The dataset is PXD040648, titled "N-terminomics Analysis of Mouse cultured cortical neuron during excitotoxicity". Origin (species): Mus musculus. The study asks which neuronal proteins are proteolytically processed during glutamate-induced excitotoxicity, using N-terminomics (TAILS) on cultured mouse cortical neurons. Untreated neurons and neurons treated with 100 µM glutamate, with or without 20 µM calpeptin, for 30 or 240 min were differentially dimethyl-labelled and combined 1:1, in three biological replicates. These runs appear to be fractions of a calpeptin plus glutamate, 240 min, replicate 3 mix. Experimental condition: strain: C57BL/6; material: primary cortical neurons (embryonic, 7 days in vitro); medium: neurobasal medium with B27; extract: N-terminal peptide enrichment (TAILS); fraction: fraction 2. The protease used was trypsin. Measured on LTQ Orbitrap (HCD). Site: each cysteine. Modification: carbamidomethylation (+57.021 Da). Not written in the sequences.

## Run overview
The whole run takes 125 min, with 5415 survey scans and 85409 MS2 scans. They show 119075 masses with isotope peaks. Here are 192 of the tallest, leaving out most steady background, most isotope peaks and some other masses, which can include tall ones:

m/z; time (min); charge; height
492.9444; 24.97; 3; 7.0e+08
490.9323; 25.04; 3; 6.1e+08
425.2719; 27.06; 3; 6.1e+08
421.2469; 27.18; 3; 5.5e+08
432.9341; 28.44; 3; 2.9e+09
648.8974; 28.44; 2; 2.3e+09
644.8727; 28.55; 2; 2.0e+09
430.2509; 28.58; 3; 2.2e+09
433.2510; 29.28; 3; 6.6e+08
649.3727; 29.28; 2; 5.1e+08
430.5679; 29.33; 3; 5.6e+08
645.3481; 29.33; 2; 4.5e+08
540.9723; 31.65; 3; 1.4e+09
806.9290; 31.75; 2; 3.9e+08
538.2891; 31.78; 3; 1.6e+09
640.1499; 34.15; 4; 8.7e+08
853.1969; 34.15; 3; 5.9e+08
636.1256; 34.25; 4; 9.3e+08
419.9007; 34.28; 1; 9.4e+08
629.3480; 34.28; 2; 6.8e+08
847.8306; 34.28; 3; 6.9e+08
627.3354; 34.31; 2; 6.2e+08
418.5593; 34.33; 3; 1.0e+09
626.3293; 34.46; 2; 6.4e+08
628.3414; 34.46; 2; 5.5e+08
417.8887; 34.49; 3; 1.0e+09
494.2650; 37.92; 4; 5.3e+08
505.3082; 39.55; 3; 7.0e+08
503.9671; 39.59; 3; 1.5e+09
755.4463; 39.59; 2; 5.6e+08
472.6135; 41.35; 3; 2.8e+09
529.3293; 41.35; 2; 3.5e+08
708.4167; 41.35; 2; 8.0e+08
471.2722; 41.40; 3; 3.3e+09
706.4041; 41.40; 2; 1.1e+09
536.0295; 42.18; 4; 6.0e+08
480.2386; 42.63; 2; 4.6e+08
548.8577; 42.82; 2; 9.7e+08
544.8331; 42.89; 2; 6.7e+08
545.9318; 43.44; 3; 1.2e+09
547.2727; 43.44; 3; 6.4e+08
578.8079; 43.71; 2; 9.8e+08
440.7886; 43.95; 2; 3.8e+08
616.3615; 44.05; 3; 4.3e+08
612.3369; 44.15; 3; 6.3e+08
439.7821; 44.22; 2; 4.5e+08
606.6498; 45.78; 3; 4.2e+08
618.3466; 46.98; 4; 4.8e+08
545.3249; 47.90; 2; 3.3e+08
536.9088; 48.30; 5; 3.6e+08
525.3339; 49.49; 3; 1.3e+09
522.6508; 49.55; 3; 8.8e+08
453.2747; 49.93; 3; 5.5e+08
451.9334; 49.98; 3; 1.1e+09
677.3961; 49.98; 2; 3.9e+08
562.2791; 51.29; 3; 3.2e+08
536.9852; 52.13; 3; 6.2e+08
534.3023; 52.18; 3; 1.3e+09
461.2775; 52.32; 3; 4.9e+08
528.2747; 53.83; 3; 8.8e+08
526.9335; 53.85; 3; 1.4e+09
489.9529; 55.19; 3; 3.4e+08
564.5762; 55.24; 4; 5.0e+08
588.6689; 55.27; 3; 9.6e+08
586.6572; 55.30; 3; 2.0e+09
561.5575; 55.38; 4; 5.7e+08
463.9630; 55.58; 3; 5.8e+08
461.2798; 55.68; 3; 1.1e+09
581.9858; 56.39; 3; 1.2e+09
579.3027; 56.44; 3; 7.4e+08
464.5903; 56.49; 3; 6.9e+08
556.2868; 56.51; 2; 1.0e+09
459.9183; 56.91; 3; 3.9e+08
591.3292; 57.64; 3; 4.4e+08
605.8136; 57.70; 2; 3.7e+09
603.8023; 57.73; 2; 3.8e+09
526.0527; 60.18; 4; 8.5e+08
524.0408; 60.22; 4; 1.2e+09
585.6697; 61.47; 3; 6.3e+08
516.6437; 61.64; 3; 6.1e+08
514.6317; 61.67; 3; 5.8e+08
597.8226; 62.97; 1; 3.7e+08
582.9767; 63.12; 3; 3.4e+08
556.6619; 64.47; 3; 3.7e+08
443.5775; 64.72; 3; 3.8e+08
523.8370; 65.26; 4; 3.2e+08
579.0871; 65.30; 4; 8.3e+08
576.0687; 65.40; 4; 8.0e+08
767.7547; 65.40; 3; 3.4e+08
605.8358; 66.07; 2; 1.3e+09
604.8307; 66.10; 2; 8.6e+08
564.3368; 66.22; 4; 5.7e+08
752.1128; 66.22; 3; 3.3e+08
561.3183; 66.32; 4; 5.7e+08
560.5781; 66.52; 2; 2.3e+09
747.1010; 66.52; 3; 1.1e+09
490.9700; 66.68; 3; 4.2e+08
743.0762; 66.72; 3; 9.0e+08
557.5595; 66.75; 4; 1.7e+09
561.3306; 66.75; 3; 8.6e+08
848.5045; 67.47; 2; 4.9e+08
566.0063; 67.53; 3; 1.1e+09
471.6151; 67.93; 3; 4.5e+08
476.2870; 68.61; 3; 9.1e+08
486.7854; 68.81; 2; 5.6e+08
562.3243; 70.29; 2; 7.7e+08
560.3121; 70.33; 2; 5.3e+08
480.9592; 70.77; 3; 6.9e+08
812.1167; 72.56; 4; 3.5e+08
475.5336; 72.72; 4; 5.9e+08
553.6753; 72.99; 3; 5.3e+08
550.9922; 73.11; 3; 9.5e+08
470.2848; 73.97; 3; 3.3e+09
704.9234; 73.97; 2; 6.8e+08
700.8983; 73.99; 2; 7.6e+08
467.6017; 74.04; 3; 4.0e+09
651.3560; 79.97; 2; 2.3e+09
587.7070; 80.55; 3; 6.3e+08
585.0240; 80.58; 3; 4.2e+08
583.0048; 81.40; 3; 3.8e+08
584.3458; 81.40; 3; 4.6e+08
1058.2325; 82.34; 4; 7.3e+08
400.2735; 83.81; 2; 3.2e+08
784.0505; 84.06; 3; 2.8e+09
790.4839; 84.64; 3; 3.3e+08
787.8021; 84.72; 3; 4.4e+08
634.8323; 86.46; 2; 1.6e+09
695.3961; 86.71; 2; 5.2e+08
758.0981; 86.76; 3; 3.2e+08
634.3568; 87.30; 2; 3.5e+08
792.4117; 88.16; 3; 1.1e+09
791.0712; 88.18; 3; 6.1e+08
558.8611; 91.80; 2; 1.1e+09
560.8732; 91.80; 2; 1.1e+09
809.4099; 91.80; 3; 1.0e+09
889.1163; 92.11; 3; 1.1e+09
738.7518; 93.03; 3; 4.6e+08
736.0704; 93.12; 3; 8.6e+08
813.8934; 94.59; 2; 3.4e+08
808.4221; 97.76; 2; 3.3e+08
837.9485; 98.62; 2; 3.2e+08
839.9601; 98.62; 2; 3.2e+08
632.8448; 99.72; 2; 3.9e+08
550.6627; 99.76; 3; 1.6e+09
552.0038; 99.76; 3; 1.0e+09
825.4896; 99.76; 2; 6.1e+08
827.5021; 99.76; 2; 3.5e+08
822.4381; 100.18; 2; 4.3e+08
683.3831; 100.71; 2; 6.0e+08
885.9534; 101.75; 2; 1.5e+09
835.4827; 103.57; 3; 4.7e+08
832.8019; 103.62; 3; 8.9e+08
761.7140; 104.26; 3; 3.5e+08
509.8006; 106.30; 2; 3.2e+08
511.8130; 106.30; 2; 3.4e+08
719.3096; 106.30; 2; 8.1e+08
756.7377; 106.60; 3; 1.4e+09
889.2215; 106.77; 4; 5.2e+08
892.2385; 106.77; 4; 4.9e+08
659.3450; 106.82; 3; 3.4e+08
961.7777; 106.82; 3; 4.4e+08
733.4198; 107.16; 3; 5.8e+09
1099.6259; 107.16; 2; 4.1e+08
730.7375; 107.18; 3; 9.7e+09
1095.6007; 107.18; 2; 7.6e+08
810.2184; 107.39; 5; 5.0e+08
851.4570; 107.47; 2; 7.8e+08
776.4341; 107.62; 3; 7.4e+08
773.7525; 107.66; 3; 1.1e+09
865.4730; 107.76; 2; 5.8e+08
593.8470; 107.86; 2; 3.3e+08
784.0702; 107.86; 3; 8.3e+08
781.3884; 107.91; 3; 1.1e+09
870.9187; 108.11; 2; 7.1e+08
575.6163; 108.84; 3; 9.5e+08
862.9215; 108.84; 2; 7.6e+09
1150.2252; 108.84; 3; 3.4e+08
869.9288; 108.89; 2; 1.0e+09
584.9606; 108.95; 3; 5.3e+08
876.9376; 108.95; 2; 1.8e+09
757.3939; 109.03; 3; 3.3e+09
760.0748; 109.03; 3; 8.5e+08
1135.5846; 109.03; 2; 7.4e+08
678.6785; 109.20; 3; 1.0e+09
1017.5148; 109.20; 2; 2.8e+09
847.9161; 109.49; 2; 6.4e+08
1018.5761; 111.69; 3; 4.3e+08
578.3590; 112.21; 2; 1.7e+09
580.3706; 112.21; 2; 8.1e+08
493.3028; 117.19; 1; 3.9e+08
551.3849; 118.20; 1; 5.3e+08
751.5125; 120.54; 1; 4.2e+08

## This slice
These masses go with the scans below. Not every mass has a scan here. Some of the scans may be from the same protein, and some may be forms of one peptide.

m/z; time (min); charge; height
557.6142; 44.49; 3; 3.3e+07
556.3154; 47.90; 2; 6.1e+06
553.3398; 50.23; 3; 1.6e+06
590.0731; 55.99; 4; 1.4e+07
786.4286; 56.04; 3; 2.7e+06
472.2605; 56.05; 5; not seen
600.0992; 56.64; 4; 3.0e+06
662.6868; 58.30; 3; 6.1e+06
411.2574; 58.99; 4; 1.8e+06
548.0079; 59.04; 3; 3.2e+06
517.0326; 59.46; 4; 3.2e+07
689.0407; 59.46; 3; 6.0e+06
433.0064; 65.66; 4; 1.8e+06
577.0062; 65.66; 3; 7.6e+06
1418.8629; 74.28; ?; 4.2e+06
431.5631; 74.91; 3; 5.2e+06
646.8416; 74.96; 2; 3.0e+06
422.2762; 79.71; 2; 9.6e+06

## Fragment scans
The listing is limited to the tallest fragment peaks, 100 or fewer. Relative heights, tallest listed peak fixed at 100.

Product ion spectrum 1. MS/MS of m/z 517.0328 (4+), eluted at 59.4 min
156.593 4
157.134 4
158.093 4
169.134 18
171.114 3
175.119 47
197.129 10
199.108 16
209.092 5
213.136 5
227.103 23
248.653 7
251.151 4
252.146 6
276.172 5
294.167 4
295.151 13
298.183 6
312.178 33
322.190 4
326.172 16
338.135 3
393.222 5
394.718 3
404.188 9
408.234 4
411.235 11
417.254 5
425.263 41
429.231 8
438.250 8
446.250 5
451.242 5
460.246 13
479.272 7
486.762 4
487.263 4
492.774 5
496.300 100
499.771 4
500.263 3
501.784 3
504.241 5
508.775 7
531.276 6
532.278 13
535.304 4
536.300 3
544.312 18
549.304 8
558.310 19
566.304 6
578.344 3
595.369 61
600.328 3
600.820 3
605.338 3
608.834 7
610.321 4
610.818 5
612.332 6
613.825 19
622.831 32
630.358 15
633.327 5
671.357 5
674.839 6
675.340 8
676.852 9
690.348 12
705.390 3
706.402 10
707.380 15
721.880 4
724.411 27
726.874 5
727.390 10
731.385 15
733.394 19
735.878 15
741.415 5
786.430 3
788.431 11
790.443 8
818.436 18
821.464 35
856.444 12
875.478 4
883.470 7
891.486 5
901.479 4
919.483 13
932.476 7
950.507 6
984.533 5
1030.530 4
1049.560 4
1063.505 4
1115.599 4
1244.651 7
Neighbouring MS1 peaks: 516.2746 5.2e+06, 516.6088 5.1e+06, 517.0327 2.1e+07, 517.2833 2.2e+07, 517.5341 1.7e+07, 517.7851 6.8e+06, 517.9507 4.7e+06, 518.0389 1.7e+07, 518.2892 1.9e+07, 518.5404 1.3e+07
Proposed sequence: unidentified

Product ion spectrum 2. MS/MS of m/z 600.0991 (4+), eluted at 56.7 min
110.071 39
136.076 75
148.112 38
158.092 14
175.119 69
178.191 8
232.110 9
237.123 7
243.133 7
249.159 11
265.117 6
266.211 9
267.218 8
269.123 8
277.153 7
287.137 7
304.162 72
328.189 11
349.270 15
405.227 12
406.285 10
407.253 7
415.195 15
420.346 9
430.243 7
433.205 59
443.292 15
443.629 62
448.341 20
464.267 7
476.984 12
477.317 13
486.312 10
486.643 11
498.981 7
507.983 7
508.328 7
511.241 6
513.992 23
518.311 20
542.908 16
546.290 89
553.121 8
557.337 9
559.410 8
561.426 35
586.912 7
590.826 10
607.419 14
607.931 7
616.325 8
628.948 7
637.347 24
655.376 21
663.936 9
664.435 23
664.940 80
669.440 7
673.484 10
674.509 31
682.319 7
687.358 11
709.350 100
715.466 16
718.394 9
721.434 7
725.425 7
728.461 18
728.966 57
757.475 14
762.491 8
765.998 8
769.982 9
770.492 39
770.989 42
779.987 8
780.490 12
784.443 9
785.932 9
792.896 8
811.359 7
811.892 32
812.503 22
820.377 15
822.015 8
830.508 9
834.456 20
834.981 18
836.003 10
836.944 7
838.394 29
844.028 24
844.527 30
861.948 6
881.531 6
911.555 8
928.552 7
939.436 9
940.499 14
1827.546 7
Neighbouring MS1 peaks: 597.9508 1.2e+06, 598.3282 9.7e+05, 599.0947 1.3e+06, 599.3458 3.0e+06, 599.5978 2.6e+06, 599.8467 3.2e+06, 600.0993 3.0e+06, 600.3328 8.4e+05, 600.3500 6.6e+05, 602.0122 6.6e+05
Proposed sequence: [+32.0564]-GTK[+32.0564]VILHLK[+32.0564]EDQTEYLEER
Reliability: 40%
From: Heat shock protein HSP 90-alpha (Hsp90aa1, P07901) (or a close relative), if the peptide is right
Identified fragments: 110.071 -> imm(H) | 136.076 -> imm(Y) | 158.092 -> y1-NH3 | 175.119 -> y1 | 287.137 -> y2-NH3 | 304.162 -> y2 | 405.227 -> internal K[+32.0564]ED | 415.195 -> y3-H2O | 433.205 -> y3 | 477.317 -> internal ILHL | 518.311 -> internal LK[+32.0564]ED | 546.290 -> y4 | 709.350 -> y5 | 780.490 -> b13^2 | 792.896 -> y12^2 | 820.377 -> y6-H2O | 838.394 -> y6 | 939.436 -> y7

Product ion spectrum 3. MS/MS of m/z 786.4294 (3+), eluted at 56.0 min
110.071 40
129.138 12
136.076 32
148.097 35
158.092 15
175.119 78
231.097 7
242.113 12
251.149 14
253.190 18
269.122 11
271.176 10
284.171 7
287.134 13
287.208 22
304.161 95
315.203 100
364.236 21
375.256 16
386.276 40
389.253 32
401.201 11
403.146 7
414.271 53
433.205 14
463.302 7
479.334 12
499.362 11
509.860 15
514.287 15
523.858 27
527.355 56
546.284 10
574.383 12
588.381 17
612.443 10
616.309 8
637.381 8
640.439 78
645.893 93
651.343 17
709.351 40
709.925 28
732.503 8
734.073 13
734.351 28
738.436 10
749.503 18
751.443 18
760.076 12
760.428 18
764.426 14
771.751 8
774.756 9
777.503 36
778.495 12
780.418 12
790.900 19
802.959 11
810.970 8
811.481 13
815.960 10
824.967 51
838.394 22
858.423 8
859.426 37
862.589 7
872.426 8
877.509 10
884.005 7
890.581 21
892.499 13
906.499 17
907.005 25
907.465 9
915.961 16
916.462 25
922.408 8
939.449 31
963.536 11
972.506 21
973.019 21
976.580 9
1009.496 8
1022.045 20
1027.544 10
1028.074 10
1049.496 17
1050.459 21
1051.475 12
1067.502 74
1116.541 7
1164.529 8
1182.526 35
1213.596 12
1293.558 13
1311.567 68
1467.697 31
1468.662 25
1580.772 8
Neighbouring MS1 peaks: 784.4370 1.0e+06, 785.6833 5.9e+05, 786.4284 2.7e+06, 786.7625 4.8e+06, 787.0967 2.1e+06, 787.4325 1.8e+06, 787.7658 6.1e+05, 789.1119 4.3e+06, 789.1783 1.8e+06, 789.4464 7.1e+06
Proposed sequence: GTK[+28.0313]VILHLK[+28.0313]EDQTEYLEER
Reliability: 85%
From: Heat shock protein HSP 90-alpha (Hsp90aa1, P07901) (or a close relative)
Identified fragments: 110.071 -> imm(H) | 136.076 -> imm(Y) | 158.092 -> y1-NH3 | 175.119 -> y1 | 231.097 -> internal TE | 251.149 -> internal LH | 287.134 -> y2-NH3 | 287.208 -> a3 | 304.161 -> y2 | 315.203 -> b3 | 364.236 -> internal ILH | 386.276 -> a4 | 389.253 -> b7^2 | 401.201 -> internal K[+28.0313]ED | 414.271 -> b4 | 433.205 -> y3 | 463.302 -> internal VILH | 499.362 -> a5 | 514.287 -> internal LK[+28.0313]ED | 523.858 -> b9^2 | 527.355 -> b5 | 546.284 -> y4 | 588.381 -> b10^2 | 612.443 -> a6 | 637.381 -> b11-NH3^2 | 640.439 -> b6 | 645.893 -> b11^2 | 709.351 -> y5 | 709.925 -> b12^2 | 734.351 -> y11^2 | 749.503 -> a7 | 751.443 -> b13-H2O^2 | 777.503 -> b7 | 780.418 -> prec-H2O^3 | 790.900 -> y12^2 | 815.960 -> b14-H2O^2 | 824.967 -> b14^2 | 838.394 -> y6 | 859.426 -> y13^2 | 862.589 -> a8 | 890.581 -> b8 | 906.499 -> b15^2 | 907.005 -> b15^2+i | 915.961 -> y14^2 | 916.462 -> y14^2+i | 922.408 -> y7-NH3 | 939.449 -> y7 | 972.506 -> y15^2 | 1022.045 -> y16^2 | 1049.496 -> y8-H2O | 1067.502 -> y8 | 1182.526 -> y9 | 1293.558 -> y10-H2O | 1311.567 -> y10 | 1467.697 -> y11 | 1580.772 -> y12

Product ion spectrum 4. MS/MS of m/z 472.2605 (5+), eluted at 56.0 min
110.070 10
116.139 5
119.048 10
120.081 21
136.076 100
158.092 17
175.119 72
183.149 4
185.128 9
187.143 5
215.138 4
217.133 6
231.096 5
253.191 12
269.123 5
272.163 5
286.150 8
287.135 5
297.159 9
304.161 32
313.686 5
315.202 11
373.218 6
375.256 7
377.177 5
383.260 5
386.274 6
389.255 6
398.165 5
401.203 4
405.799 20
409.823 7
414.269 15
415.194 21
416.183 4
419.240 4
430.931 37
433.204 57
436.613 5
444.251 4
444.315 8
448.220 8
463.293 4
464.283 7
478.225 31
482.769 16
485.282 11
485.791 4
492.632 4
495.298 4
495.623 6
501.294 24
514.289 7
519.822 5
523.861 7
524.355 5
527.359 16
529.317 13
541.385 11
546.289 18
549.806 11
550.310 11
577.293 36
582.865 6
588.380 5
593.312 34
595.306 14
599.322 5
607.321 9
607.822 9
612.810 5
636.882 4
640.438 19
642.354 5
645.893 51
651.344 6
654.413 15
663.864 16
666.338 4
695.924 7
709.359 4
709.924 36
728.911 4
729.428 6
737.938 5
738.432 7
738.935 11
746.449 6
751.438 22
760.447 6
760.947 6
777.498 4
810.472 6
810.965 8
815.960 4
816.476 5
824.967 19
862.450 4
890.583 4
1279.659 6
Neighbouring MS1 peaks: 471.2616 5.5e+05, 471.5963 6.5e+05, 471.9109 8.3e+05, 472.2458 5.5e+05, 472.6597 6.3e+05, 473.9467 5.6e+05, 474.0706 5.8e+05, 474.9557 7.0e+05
The same neutral mass as scan 3, in a different charge state and at about the same time. Shared peaks include scan 3's b11^2, b12^2, b14^2, y1, y2, y3, y4 and y5.
Proposed sequence: GTK[+28.0313]VILHLK[+28.0313]EDQTEYLEER
Reliability: 85%
From: Heat shock protein HSP 90-alpha (Hsp90aa1, P07901) (or a close relative)
Identified fragments: 110.070 -> imm(H) | 136.076 -> imm(Y) | 158.092 -> y1-NH3 | 175.119 -> y1 | 231.096 -> internal TE | 286.150 -> y2-H2O | 287.135 -> y2-NH3 | 304.161 -> y2 | 315.202 -> b3 | 386.274 -> a4 | 389.255 -> b7^2 | 401.203 -> internal K[+28.0313]ED | 414.269 -> b4 | 415.194 -> y3-H2O | 416.183 -> y3-NH3 | 430.931 -> b11^3 | 433.204 -> y3 | 514.289 -> internal LK[+28.0313]ED | 523.861 -> b9^2 | 527.359 -> b5 | 546.289 -> y4 | 550.310 -> b14^3 | 588.380 -> b10^2 | 636.882 -> b11-H2O^2 | 640.438 -> b6 | 642.354 -> b16^3 | 645.893 -> b11^2 | 709.359 -> y5 | 709.924 -> b12^2 | 751.438 -> b13-H2O^2 | 760.447 -> b13^2 | 760.947 -> b13^2+i | 777.498 -> b7 | 815.960 -> b14-H2O^2 | 824.967 -> b14^2 | 890.583 -> b8

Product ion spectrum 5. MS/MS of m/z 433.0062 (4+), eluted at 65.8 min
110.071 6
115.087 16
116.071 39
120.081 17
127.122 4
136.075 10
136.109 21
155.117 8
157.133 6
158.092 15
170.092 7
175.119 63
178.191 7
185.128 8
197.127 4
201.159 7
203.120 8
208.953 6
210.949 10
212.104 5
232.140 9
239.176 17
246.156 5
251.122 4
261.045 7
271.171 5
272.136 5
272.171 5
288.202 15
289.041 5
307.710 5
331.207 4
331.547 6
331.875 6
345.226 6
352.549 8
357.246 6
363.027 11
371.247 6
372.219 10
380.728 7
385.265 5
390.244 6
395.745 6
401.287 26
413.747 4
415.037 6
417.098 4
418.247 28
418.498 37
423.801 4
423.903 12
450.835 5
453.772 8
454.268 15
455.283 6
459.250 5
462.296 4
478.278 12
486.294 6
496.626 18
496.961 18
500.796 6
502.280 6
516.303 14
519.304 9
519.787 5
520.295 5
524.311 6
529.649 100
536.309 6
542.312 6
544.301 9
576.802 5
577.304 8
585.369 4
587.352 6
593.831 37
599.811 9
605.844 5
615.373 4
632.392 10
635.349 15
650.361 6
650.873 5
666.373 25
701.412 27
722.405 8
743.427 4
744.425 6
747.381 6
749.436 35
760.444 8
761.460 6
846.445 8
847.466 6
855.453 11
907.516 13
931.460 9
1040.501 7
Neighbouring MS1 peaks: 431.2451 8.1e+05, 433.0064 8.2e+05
Proposed sequence: [+28.0313]-NVK[+28.0313]SLEK[+28.0313]VCADLIR
Reliability: 90%
From: Small ribosomal subunit protein uS10 (Rps20, P60867)
Identified fragments: 115.087 -> a1 | 158.092 -> y1-NH3 | 175.119 -> y1 | 288.202 -> y2 | 401.287 -> y3 | 486.294 -> internal K[+28.0313]SLE | 496.626 -> y12^3 | 496.961 -> y12^3+i | 529.649 -> y13^3 | 587.352 -> y5 | 666.373 -> y11^2 | 747.381 -> y6 | 846.445 -> y7

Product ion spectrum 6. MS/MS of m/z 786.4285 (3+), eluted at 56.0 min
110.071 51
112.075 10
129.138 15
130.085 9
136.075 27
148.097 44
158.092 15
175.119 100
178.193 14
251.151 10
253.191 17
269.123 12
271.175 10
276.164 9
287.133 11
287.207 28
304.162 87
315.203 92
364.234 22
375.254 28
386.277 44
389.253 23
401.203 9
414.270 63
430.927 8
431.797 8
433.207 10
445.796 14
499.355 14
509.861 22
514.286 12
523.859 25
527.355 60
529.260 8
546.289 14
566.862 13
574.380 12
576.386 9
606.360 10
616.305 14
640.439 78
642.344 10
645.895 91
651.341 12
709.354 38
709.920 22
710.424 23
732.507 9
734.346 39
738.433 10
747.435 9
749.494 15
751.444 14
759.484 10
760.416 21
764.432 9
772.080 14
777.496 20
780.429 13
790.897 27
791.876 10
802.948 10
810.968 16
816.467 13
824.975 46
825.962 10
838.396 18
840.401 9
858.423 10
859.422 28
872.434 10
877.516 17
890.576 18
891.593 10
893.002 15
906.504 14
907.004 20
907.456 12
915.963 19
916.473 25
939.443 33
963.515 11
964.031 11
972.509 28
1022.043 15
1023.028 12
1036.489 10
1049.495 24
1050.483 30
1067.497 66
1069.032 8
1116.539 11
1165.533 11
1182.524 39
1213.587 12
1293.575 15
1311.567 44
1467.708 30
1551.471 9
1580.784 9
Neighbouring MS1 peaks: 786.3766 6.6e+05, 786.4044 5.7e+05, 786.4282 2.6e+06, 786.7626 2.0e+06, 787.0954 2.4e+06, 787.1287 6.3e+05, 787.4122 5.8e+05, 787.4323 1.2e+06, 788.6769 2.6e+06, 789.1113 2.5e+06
Same neutral mass as scan 4, at another charge and at about the same time. Shared peaks include scan 4's b11^2, b12^2, b14^2, y1, y2, y3, y4 and y5.
Proposed sequence: GTK[+28.0313]VILHLK[+28.0313]EDQTEYLEER
Reliability: 85%
From: Heat shock protein HSP 90-alpha (Hsp90aa1, P07901) (or a close relative)
Identified fragments: 110.071 -> imm(H) | 136.075 -> imm(Y) | 158.092 -> y1-NH3 | 175.119 -> y1 | 251.151 -> internal LH | 287.133 -> y2-NH3 | 287.207 -> a3 | 304.162 -> y2 | 315.203 -> b3 | 364.234 -> internal ILH | 386.277 -> a4 | 389.253 -> b7^2 | 401.203 -> internal K[+28.0313]ED | 414.270 -> b4 | 433.207 -> y3 | 445.796 -> b8^2 | 514.286 -> internal LK[+28.0313]ED | 523.859 -> b9^2 | 527.355 -> b5 | 529.260 -> y4-NH3 | 546.289 -> y4 | 640.439 -> b6 | 645.895 -> b11^2 | 709.354 -> y5 | 709.920 -> b12^2 | 710.424 -> b12^2+i | 734.346 -> y11^2 | 751.444 -> b13-H2O^2 | 759.484 -> b7-H2O | 777.496 -> b7 | 780.429 -> prec-H2O^3 | 790.897 -> y12^2 | 816.467 -> b14-NH3^2 | 824.975 -> b14^2 | 838.396 -> y6 | 859.422 -> y13^2 | 890.576 -> b8 | 906.504 -> b15^2 | 907.004 -> b15^2+i | 907.456 -> y14-NH3^2 | 915.963 -> y14^2 | 939.443 -> y7 | 963.515 -> y15-H2O^2 | 972.509 -> y15^2 | 1022.043 -> y16^2 | 1049.495 -> y8-H2O | 1050.483 -> y8-NH3 | 1067.497 -> y8 | 1182.524 -> y9 | 1293.575 -> y10-H2O | 1311.567 -> y10 | 1467.708 -> y11 | 1580.784 -> y12

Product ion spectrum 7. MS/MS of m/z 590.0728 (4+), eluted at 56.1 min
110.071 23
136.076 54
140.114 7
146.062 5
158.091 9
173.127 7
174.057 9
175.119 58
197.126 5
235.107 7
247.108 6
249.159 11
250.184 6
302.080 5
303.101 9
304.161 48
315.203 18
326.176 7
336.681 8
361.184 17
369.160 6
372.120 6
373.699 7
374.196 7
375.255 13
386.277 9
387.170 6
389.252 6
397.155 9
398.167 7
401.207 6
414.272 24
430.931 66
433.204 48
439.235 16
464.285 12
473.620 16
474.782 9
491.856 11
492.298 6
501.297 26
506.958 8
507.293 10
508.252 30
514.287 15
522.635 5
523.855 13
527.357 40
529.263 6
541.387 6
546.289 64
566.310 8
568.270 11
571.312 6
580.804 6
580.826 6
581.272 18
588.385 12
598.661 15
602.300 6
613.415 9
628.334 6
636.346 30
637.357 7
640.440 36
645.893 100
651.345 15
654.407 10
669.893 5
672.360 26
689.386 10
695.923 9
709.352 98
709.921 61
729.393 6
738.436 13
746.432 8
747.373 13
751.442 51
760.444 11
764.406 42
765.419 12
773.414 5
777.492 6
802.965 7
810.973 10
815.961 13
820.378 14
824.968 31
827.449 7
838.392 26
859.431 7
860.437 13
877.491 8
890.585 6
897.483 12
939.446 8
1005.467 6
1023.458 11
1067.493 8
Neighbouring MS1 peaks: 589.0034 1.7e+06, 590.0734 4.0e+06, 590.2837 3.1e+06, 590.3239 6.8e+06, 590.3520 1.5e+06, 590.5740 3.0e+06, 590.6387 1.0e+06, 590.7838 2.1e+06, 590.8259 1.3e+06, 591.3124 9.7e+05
The same neutral mass as scan 6, in a different charge state and at about the same time. Shared peaks include that scan's y2, y3, y4, y5, y6, y7, y8 and y13^2.
Proposed sequence: GTK[+28.0313]VILHLK[+28.0313]EDQTEYLEER
Reliability: 85%
From: Heat shock protein HSP 90-alpha (Hsp90aa1, P07901) (or a close relative)
Identified fragments: 110.071 -> imm(H) | 136.076 -> imm(Y) | 158.091 -> y1-NH3 | 175.119 -> y1 | 304.161 -> y2 | 315.203 -> b3 | 386.277 -> a4 | 389.252 -> b7^2 | 401.207 -> internal K[+28.0313]ED | 414.272 -> b4 | 430.931 -> b11^3 | 433.204 -> y3 | 473.620 -> b12^3 | 507.293 -> b13^3 | 514.287 -> internal LK[+28.0313]ED | 523.855 -> b9^2 | 527.357 -> b5 | 529.263 -> y4-NH3 | 546.289 -> y4 | 588.385 -> b10^2 | 640.440 -> b6 | 645.893 -> b11^2 | 709.352 -> y5 | 709.921 -> b12^2 | 751.442 -> b13-H2O^2 | 760.444 -> b13^2 | 777.492 -> b7 | 815.961 -> b14-H2O^2 | 820.378 -> y6-H2O | 824.968 -> b14^2 | 838.392 -> y6 | 859.431 -> y13^2 | 890.585 -> b8 | 897.483 -> b15-H2O^2 | 939.446 -> y7 | 1067.493 -> y8

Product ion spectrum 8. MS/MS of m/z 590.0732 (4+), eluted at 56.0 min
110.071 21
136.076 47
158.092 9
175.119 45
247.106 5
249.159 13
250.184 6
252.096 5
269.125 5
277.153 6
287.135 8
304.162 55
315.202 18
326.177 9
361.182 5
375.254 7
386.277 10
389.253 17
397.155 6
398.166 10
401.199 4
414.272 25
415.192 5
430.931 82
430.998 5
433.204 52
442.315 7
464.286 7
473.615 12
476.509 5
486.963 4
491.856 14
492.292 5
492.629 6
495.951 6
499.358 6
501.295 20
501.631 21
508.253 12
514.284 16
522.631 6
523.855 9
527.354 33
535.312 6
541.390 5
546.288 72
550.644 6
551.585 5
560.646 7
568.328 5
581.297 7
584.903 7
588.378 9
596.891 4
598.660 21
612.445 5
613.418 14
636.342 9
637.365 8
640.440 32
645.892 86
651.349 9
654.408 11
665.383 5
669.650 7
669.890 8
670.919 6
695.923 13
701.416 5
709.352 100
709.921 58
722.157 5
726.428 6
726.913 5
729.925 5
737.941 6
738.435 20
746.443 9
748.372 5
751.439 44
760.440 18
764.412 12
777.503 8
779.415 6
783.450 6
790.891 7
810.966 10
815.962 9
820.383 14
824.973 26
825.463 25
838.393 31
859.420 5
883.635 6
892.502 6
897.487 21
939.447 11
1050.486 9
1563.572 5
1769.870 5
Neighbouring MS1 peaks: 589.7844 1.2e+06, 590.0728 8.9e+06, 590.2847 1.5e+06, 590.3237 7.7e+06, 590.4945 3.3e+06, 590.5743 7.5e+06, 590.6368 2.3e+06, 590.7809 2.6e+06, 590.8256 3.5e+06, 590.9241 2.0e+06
Same neutral mass as scan 6, in a different charge state and at about the same time. Shared peaks include scan 6's y2, y3, y4, y5, y6, y7, y12^2 and y13^2.
Proposed sequence: GTK[+28.0313]VILHLK[+28.0313]EDQTEYLEER
Reliability: 85%
From: Heat shock protein HSP 90-alpha (Hsp90aa1, P07901) (or a close relative)
Identified fragments: 110.071 -> imm(H) | 136.076 -> imm(Y) | 158.092 -> y1-NH3 | 175.119 -> y1 | 249.159 -> internal YL-CO | 277.153 -> internal YL | 287.135 -> y2-NH3 | 304.162 -> y2 | 315.202 -> b3 | 386.277 -> a4 | 389.253 -> b7^2 | 414.272 -> b4 | 415.192 -> y3-H2O | 430.931 -> b11^3 | 433.204 -> y3 | 473.615 -> b12^3 | 499.358 -> a5 | 514.284 -> internal LK[+28.0313]ED | 523.855 -> b9^2 | 527.354 -> b5 | 546.288 -> y4 | 588.378 -> b10^2 | 612.445 -> a6 | 640.440 -> b6 | 645.892 -> b11^2 | 701.416 -> b12-NH3^2 | 709.352 -> y5 | 709.921 -> b12^2 | 751.439 -> b13-H2O^2 | 760.440 -> b13^2 | 777.503 -> b7 | 790.891 -> y12^2 | 815.962 -> b14-H2O^2 | 820.383 -> y6-H2O | 824.973 -> b14^2 | 838.393 -> y6 | 859.420 -> y13^2 | 897.487 -> b15-H2O^2 | 939.447 -> y7 | 1050.486 -> y8-NH3

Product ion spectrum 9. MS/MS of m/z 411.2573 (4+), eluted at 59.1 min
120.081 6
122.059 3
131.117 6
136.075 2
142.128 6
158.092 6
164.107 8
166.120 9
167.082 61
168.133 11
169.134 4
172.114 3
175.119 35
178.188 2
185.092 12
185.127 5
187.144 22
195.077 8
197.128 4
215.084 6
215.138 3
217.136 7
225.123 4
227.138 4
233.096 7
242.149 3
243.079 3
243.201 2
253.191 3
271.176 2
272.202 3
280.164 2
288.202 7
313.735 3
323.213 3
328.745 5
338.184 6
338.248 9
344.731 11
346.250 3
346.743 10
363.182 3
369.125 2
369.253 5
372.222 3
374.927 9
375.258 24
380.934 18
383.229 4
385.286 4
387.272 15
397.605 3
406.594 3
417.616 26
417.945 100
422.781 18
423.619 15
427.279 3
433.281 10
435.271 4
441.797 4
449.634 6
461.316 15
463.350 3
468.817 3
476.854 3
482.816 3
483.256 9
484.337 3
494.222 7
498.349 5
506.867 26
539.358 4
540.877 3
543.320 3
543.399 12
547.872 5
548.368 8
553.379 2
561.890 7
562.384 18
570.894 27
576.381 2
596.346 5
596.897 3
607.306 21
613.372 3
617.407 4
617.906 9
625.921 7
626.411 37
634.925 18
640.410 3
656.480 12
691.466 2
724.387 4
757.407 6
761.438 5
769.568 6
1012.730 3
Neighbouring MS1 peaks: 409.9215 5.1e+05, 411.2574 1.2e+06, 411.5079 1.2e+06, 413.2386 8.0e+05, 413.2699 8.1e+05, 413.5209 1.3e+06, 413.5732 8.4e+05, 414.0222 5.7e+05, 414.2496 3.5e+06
Proposed sequence: EMLQQSK[+28.0313]ILK[+28.0313]VIR
Reliability: 90%
From: Heat shock protein HSP 90-alpha (Hsp90aa1, P07901) (or a close relative)
Identified fragments: 158.092 -> y1-NH3 | 175.119 -> y1 | 233.096 -> a2 | 243.079 -> b2-H2O | 271.176 -> y2-NH3 | 272.202 -> y4^2 | 288.202 -> y2 | 328.745 -> y5^2 | 338.248 -> y8^3 | 372.222 -> internal QSK[+28.0313] | 380.934 -> y9^3 | 385.286 -> y6^2 | 387.272 -> y3 | 423.619 -> y10^3 | 461.316 -> y11^3 | 463.350 -> y7^2 | 498.349 -> y8-NH3^2 | 506.867 -> y8^2 | 543.399 -> y4 | 561.890 -> y9-H2O^2 | 562.384 -> y9-NH3^2 | 570.894 -> y9^2 | 625.921 -> y10-H2O^2 | 626.411 -> y10-NH3^2 | 634.925 -> y10^2 | 656.480 -> y5 | 691.466 -> y11^2 | 769.568 -> y6 | 1012.730 -> y8

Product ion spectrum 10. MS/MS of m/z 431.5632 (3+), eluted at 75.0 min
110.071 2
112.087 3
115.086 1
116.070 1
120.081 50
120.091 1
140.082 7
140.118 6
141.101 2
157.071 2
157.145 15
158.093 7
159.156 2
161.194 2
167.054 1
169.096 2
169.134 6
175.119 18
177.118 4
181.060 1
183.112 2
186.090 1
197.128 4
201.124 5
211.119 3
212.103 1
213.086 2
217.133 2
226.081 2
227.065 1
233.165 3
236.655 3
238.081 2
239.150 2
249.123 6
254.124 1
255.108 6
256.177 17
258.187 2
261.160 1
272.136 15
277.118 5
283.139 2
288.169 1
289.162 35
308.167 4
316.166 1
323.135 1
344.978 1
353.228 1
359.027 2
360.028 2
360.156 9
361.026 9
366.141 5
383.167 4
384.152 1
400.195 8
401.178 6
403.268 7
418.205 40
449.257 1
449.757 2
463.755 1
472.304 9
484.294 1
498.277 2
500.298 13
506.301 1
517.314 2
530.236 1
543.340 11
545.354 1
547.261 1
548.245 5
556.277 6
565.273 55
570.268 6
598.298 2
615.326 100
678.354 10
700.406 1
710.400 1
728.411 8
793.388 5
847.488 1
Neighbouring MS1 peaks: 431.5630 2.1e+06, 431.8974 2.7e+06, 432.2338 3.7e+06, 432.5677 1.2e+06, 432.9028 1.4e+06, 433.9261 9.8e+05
Proposed sequence: [+28.0313]-RAPFDLFENR
Reliability: 90%
From: Heat shock protein HSP 90-alpha (Hsp90aa1, P07901)
Identified fragments: 112.087 -> imm(R-NH3) | 120.081 -> b2-NH3^2 | 141.101 -> internal AP-CO | 157.145 -> a1 | 158.093 -> y1-NH3 | 169.096 -> internal AP | 175.119 -> y1 | 177.118 -> b3^2 | 233.165 -> internal LF-CO | 239.150 -> b2-NH3 | 249.123 -> internal FE-CO | 256.177 -> b2 | 261.160 -> internal LF | 272.136 -> y2-NH3 | 277.118 -> internal FE | 283.139 -> y4^2 | 289.162 -> y2 | 308.167 -> b5^2 | 316.166 -> internal APF | 353.228 -> b3 | 360.156 -> internal PFD | 400.195 -> y3-H2O | 401.178 -> y3-NH3 | 418.205 -> y3 | 472.304 -> a4 | 500.298 -> b4 | 547.261 -> y4-H2O | 548.245 -> y4-NH3 | 565.273 -> y4 | 598.298 -> b5-NH3 | 615.326 -> b5 | 678.354 -> y5 | 710.400 -> b6-H2O | 728.411 -> b6 | 793.388 -> y6

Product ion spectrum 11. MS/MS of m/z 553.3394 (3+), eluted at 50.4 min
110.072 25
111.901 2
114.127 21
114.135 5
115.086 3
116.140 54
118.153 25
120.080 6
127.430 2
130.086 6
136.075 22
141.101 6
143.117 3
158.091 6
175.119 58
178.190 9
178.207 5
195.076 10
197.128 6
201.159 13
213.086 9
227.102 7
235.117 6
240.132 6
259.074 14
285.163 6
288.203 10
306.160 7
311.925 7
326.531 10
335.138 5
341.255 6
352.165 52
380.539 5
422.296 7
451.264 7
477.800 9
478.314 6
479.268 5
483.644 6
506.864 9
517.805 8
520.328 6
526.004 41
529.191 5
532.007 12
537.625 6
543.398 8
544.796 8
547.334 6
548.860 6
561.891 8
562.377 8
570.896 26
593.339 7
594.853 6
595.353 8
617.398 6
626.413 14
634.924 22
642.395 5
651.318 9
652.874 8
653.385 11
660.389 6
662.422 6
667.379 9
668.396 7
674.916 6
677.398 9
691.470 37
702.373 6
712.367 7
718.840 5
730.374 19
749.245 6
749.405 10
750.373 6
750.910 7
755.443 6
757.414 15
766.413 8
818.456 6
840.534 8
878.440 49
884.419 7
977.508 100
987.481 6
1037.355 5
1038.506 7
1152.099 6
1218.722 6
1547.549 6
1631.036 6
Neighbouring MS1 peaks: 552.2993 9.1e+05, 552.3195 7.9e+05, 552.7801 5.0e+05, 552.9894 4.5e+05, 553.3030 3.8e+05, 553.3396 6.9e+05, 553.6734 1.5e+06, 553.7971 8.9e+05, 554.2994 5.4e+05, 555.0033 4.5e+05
Compared with scan 9, the neutral mass is about 16.00 Da heavier. Shared peaks include scan 9's y1, y2, y4, y8^2, y9^2, y10^2 and y11^2.
Proposed sequence: EM[+15.9949]LQQSK[+28.0313]ILK[+28.0313]VIR
Reliability: 85%
From: Heat shock protein HSP 90-alpha (Hsp90aa1, P07901) (or a close relative)
Identified fragments: 158.091 -> y1-NH3 | 175.119 -> y1 | 213.086 -> b2-CH4SO | 259.074 -> b2-H2O | 288.203 -> y2 | 506.864 -> y8^2 | 532.007 -> prec-CH4SO^3 | 543.398 -> y4 | 547.334 -> prec-H2O^3 | 561.891 -> y9-H2O^2 | 562.377 -> y9-NH3^2 | 570.896 -> y9^2 | 626.413 -> y10-NH3^2 | 634.924 -> y10^2 | 677.398 -> b11-NH3^2 | 691.470 -> y11^2

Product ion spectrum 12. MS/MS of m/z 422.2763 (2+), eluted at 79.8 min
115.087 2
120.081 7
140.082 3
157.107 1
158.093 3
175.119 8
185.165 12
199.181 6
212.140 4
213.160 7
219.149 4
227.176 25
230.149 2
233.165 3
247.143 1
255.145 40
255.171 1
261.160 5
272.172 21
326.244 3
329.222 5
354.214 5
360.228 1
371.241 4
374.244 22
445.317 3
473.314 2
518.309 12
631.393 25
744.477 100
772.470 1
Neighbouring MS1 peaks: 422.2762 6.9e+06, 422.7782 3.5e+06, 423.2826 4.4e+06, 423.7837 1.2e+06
Proposed sequence: [+28.0313]-ALLFVPR
Reliability: 90%
From: Heat shock protein HSP 90-alpha (Hsp90aa1, P07901)
Identified fragments: 120.081 -> imm(F) | 157.107 -> y1-H2O | 158.093 -> y1-NH3 | 175.119 -> y1 | 185.165 -> a2 | 199.181 -> internal LL-CO | 213.160 -> b2 | 219.149 -> internal FV-CO | 227.176 -> internal LL | 233.165 -> internal LF-CO | 247.143 -> internal FV | 255.145 -> y2-NH3 | 261.160 -> internal LF | 272.172 -> y2 | 326.244 -> b3 | 354.214 -> y3-NH3 | 360.228 -> internal LFV | 371.241 -> y3 | 374.244 -> internal LLF | 445.317 -> a4 | 473.314 -> b4 | 518.309 -> y4 | 631.393 -> y5 | 744.477 -> y6

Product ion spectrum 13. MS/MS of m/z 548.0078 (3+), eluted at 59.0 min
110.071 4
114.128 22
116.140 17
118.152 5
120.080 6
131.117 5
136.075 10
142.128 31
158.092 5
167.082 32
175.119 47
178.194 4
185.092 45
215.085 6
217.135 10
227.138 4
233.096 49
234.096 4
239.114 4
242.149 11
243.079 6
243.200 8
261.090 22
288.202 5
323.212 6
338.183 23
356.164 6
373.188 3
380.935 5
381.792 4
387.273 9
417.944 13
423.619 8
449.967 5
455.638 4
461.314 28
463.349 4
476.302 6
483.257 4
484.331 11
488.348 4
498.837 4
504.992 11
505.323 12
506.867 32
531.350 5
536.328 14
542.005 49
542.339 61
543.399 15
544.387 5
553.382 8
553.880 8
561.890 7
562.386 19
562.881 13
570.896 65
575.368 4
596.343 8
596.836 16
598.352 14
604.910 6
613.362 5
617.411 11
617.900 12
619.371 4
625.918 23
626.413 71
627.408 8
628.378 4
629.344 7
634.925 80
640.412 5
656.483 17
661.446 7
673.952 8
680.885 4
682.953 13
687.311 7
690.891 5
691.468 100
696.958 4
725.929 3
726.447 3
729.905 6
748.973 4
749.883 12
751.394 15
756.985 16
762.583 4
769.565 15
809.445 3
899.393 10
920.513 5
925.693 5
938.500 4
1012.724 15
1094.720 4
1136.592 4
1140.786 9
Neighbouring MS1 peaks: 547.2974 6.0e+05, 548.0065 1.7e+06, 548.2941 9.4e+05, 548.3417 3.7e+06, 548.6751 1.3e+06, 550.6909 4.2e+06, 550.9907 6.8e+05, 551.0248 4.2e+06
Same neutral mass as scan 9, at another charge and at about the same time. Recurring here: scan 9's y7^2, y8, y8^2, y9^2, y10^2, y10^3, y11^2 and y11^3.
Proposed sequence: EMLQQSK[+28.0313]ILK[+28.0313]VIR
Reliability: 90%
From: Heat shock protein HSP 90-alpha (Hsp90aa1, P07901) (or a close relative)
Identified fragments: 158.092 -> y1-NH3 | 175.119 -> y1 | 233.096 -> a2 | 242.149 -> internal LQ | 243.079 -> b2-H2O | 261.090 -> b2 | 288.202 -> y2 | 356.164 -> b3-H2O | 373.188 -> internal MLQ | 387.273 -> y3 | 423.619 -> y10^3 | 461.314 -> y11^3 | 463.349 -> y7^2 | 504.992 -> y12^3 | 505.323 -> y12^3+i | 506.867 -> y8^2 | 542.005 -> prec-H2O^3 | 542.339 -> prec-NH3^3 | 543.399 -> y4 | 561.890 -> y9-H2O^2 | 562.386 -> y9-NH3^2 | 570.896 -> y9^2 | 619.371 -> b10-H2O^2 | 625.918 -> y10-H2O^2 | 626.413 -> y10-NH3^2 | 628.378 -> b10^2 | 634.925 -> y10^2 | 656.483 -> y5 | 682.953 -> y11-NH3^2 | 691.468 -> y11^2 | 756.985 -> y12^2 | 769.565 -> y6 | 925.693 -> y7 | 1012.724 -> y8 | 1140.786 -> y9

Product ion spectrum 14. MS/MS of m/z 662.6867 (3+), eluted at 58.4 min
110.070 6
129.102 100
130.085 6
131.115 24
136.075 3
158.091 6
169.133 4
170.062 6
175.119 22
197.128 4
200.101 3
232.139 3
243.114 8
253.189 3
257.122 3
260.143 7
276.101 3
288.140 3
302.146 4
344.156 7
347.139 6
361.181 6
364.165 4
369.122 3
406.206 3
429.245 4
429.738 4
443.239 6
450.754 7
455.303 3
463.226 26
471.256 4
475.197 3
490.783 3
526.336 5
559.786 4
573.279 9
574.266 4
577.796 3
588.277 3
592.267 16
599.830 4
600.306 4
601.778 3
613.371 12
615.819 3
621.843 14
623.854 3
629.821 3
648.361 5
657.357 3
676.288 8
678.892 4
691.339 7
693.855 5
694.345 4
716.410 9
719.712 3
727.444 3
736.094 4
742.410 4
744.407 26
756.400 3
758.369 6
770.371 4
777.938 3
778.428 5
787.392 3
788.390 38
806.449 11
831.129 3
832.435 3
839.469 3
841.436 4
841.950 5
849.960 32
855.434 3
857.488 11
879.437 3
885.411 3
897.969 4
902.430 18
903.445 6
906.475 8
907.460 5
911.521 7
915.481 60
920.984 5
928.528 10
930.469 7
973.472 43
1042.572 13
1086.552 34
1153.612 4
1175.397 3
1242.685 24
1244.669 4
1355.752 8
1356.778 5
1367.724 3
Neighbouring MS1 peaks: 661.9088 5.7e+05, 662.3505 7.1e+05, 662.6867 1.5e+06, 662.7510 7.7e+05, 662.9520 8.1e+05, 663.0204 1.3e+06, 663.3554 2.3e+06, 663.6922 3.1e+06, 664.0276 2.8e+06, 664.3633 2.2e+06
Proposed sequence: [+28.0313]-QMSGAQIK[+28.0313]IANPVEGSSGR
Reliability: 90%
From: Poly(rC)-binding protein 1 (Pcbp1, P60335)
Identified fragments: 129.102 -> a1 | 158.091 -> y1-NH3 | 169.133 -> internal PV-CO | 175.119 -> y1 | 197.128 -> internal PV | 200.101 -> internal AQ | 232.139 -> y2 | 260.143 -> a2 | 276.101 -> internal MSG | 288.140 -> b2 | 302.146 -> y3-NH3 | 344.156 -> internal SGAQ | 347.139 -> internal MSGA | 406.206 -> y4 | 450.754 -> b8^2 | 463.226 -> y5 | 574.266 -> y6-H2O | 592.267 -> y6 | 599.830 -> b11^2 | 621.843 -> y12^2 | 648.361 -> b12^2 | 691.339 -> y7 | 742.410 -> y14^2 | 770.371 -> y8-H2O | 777.938 -> y15^2 | 788.390 -> y8 | 806.449 -> y16^2 | 841.436 -> y17-NH3^2 | 849.960 -> y17^2 | 885.411 -> y9-NH3 | 897.969 -> b18-NH3^2 | 902.430 -> y9 | 906.475 -> b18^2 | 915.481 -> y18^2 | 973.472 -> y10 | 1086.552 -> y11 | 1242.685 -> y12 | 1355.752 -> y13

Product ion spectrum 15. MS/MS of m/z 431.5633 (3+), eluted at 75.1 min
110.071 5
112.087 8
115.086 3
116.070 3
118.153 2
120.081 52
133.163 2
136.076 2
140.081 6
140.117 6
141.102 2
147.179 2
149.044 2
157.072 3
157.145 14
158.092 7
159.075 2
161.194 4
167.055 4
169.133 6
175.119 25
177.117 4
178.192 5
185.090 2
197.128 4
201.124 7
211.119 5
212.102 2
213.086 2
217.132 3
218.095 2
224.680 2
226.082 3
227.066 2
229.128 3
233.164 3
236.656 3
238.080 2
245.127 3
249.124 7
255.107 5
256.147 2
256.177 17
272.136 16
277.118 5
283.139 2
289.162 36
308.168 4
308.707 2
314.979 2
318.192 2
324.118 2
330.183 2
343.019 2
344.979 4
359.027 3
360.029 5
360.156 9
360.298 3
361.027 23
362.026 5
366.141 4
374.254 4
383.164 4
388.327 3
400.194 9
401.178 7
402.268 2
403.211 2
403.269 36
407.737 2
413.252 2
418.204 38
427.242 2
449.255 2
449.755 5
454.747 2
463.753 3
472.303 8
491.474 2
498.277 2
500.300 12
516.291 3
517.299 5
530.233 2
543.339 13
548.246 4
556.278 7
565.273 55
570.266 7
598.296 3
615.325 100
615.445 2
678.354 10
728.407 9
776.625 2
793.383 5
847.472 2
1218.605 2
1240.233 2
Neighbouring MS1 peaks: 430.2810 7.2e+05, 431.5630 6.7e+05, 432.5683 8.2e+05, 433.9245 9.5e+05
Same precursor as scan 10 and at about the same time. Shared peaks include scan 10's b6, y1, y2, y3, y4, y4^2, y5 and y6.
Proposed sequence: [+28.0313]-RAPFDLFENR
Reliability: 90%
From: Heat shock protein HSP 90-alpha (Hsp90aa1, P07901)
Identified fragments: 112.087 -> imm(R-NH3) | 120.081 -> b2-NH3^2 | 157.145 -> a1 | 158.092 -> y1-NH3 | 175.119 -> y1 | 177.117 -> b3^2 | 217.132 -> internal PF-CO | 245.127 -> internal PF | 249.124 -> internal FE-CO | 256.177 -> b2 | 272.136 -> y2-NH3 | 277.118 -> internal FE | 283.139 -> y4^2 | 289.162 -> y2 | 308.168 -> b5^2 | 360.156 -> internal PFD | 400.194 -> y3-H2O | 401.178 -> y3-NH3 | 418.204 -> y3 | 472.303 -> a4 | 500.300 -> b4 | 548.246 -> y4-NH3 | 565.273 -> y4 | 598.296 -> b5-NH3 | 615.325 -> b5 | 678.354 -> y5 | 728.407 -> b6 | 793.383 -> y6

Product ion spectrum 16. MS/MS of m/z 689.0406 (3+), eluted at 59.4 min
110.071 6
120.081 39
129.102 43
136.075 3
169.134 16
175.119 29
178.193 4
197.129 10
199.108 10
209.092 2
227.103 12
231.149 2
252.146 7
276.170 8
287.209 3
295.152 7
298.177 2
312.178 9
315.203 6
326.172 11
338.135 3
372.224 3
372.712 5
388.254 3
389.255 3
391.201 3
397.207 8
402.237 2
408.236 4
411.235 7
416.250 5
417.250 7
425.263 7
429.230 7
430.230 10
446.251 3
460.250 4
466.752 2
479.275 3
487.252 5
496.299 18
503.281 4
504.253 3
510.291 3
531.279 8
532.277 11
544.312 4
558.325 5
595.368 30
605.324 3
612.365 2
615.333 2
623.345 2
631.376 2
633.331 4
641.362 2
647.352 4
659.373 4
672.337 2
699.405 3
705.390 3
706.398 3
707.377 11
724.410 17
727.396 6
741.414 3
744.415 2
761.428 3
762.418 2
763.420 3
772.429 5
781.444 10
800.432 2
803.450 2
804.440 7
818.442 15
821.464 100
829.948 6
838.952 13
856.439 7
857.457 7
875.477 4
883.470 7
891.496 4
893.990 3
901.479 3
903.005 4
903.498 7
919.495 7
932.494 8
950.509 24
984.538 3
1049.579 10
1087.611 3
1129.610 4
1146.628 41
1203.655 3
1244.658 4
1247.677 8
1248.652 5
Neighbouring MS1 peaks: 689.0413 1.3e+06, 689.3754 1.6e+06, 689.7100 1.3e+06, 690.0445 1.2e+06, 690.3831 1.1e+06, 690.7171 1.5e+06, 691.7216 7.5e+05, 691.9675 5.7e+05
Proposed sequence: AFK[+70.0419]DTGKTPVEPEVAIHR
Reliability: 85%
From: Small ribosomal subunit protein uS10 (Rps20, P60867)
Identified fragments: 110.071 -> imm(H) | 120.081 -> imm(F) | 169.134 -> internal PV-CO | 175.119 -> y1 | 197.129 -> internal PV | 199.108 -> internal TP | 209.092 -> internal EP-H2O | 227.103 -> internal EP | 295.152 -> y2-NH3 | 298.177 -> internal TPV | 312.178 -> y2 | 326.172 -> internal PVE | 389.255 -> a3 | 397.207 -> internal PEVA | 408.236 -> y3-NH3 | 411.235 -> y7^2 | 417.250 -> b3 | 425.263 -> y3 | 460.250 -> b8^2 | 466.752 -> y8-H2O^2 | 479.275 -> y4-NH3 | 496.299 -> y4 | 510.291 -> internal PEVAI | 532.277 -> b4 | 595.368 -> y5 | 615.333 -> y11-H2O^2 | 633.331 -> b5 | 647.352 -> internal PEVAIH | 672.337 -> b6-H2O | 706.398 -> y6-H2O | 724.410 -> y6 | 800.432 -> b7-H2O | 803.450 -> y7-H2O | 804.440 -> y7-NH3 | 818.442 -> b7 | 821.464 -> y7 | 891.496 -> a8 | 901.479 -> b8-H2O | 919.495 -> b8 | 932.494 -> y8-H2O | 950.509 -> y8 | 1049.579 -> y9 | 1129.610 -> y10-NH3 | 1146.628 -> y10 | 1244.658 -> b11 | 1247.677 -> y11

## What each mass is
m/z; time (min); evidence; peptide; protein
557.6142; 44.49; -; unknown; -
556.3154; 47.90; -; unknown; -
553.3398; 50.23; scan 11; EM[+15.9949]LQQSK[+28.0313]ILK[+28.0313]VIR; Hsp90aa1 (or a close relative)
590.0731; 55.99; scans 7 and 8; GTK[+28.0313]VILHLK[+28.0313]EDQTEYLEER; Hsp90aa1 (or a close relative)
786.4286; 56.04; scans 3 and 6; GTK[+28.0313]VILHLK[+28.0313]EDQTEYLEER; Hsp90aa1 (or a close relative)
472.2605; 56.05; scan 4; GTK[+28.0313]VILHLK[+28.0313]EDQTEYLEER; Hsp90aa1 (or a close relative)
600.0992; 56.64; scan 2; [+32.0564]-GTK[+32.0564]VILHLK[+32.0564]EDQTEYLEER (only a guess); Hsp90aa1 (or a close relative), if the peptide is right
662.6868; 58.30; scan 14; [+28.0313]-QMSGAQIK[+28.0313]IANPVEGSSGR; Pcbp1
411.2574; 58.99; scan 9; EMLQQSK[+28.0313]ILK[+28.0313]VIR; Hsp90aa1 (or a close relative)
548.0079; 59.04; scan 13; EMLQQSK[+28.0313]ILK[+28.0313]VIR; Hsp90aa1 (or a close relative)
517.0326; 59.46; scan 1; unknown; -
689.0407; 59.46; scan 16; AFK[+70.0419]DTGKTPVEPEVAIHR; Rps20
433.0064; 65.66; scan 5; [+28.0313]-NVK[+28.0313]SLEK[+28.0313]VCADLIR; Rps20
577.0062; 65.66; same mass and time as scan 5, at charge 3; [+28.0313]-NVK[+28.0313]SLEK[+28.0313]VCADLIR; Rps20
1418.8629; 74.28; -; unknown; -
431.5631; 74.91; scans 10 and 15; [+28.0313]-RAPFDLFENR; Hsp90aa1
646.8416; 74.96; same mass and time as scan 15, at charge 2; [+28.0313]-RAPFDLFENR; Hsp90aa1
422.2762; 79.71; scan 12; [+28.0313]-ALLFVPR; Hsp90aa1

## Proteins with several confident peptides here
- Scans 3, 4, 6, 7, 8, 9, 10, 11, 12, 13 and 15: 4 peptides of Heat shock protein HSP 90-alpha (Hsp90aa1, P07901). These scans cover residues 183-201, 340-356 and 402-414 of its 733 residues. 2 of the peptides could also come from a close relative. Scan 2 may belong here too.
- Scans 5 and 16: 2 peptides of Small ribosomal subunit protein uS10 (Rps20, P60867). These scans cover residues 2-19 and 28-41 of its 119 residues.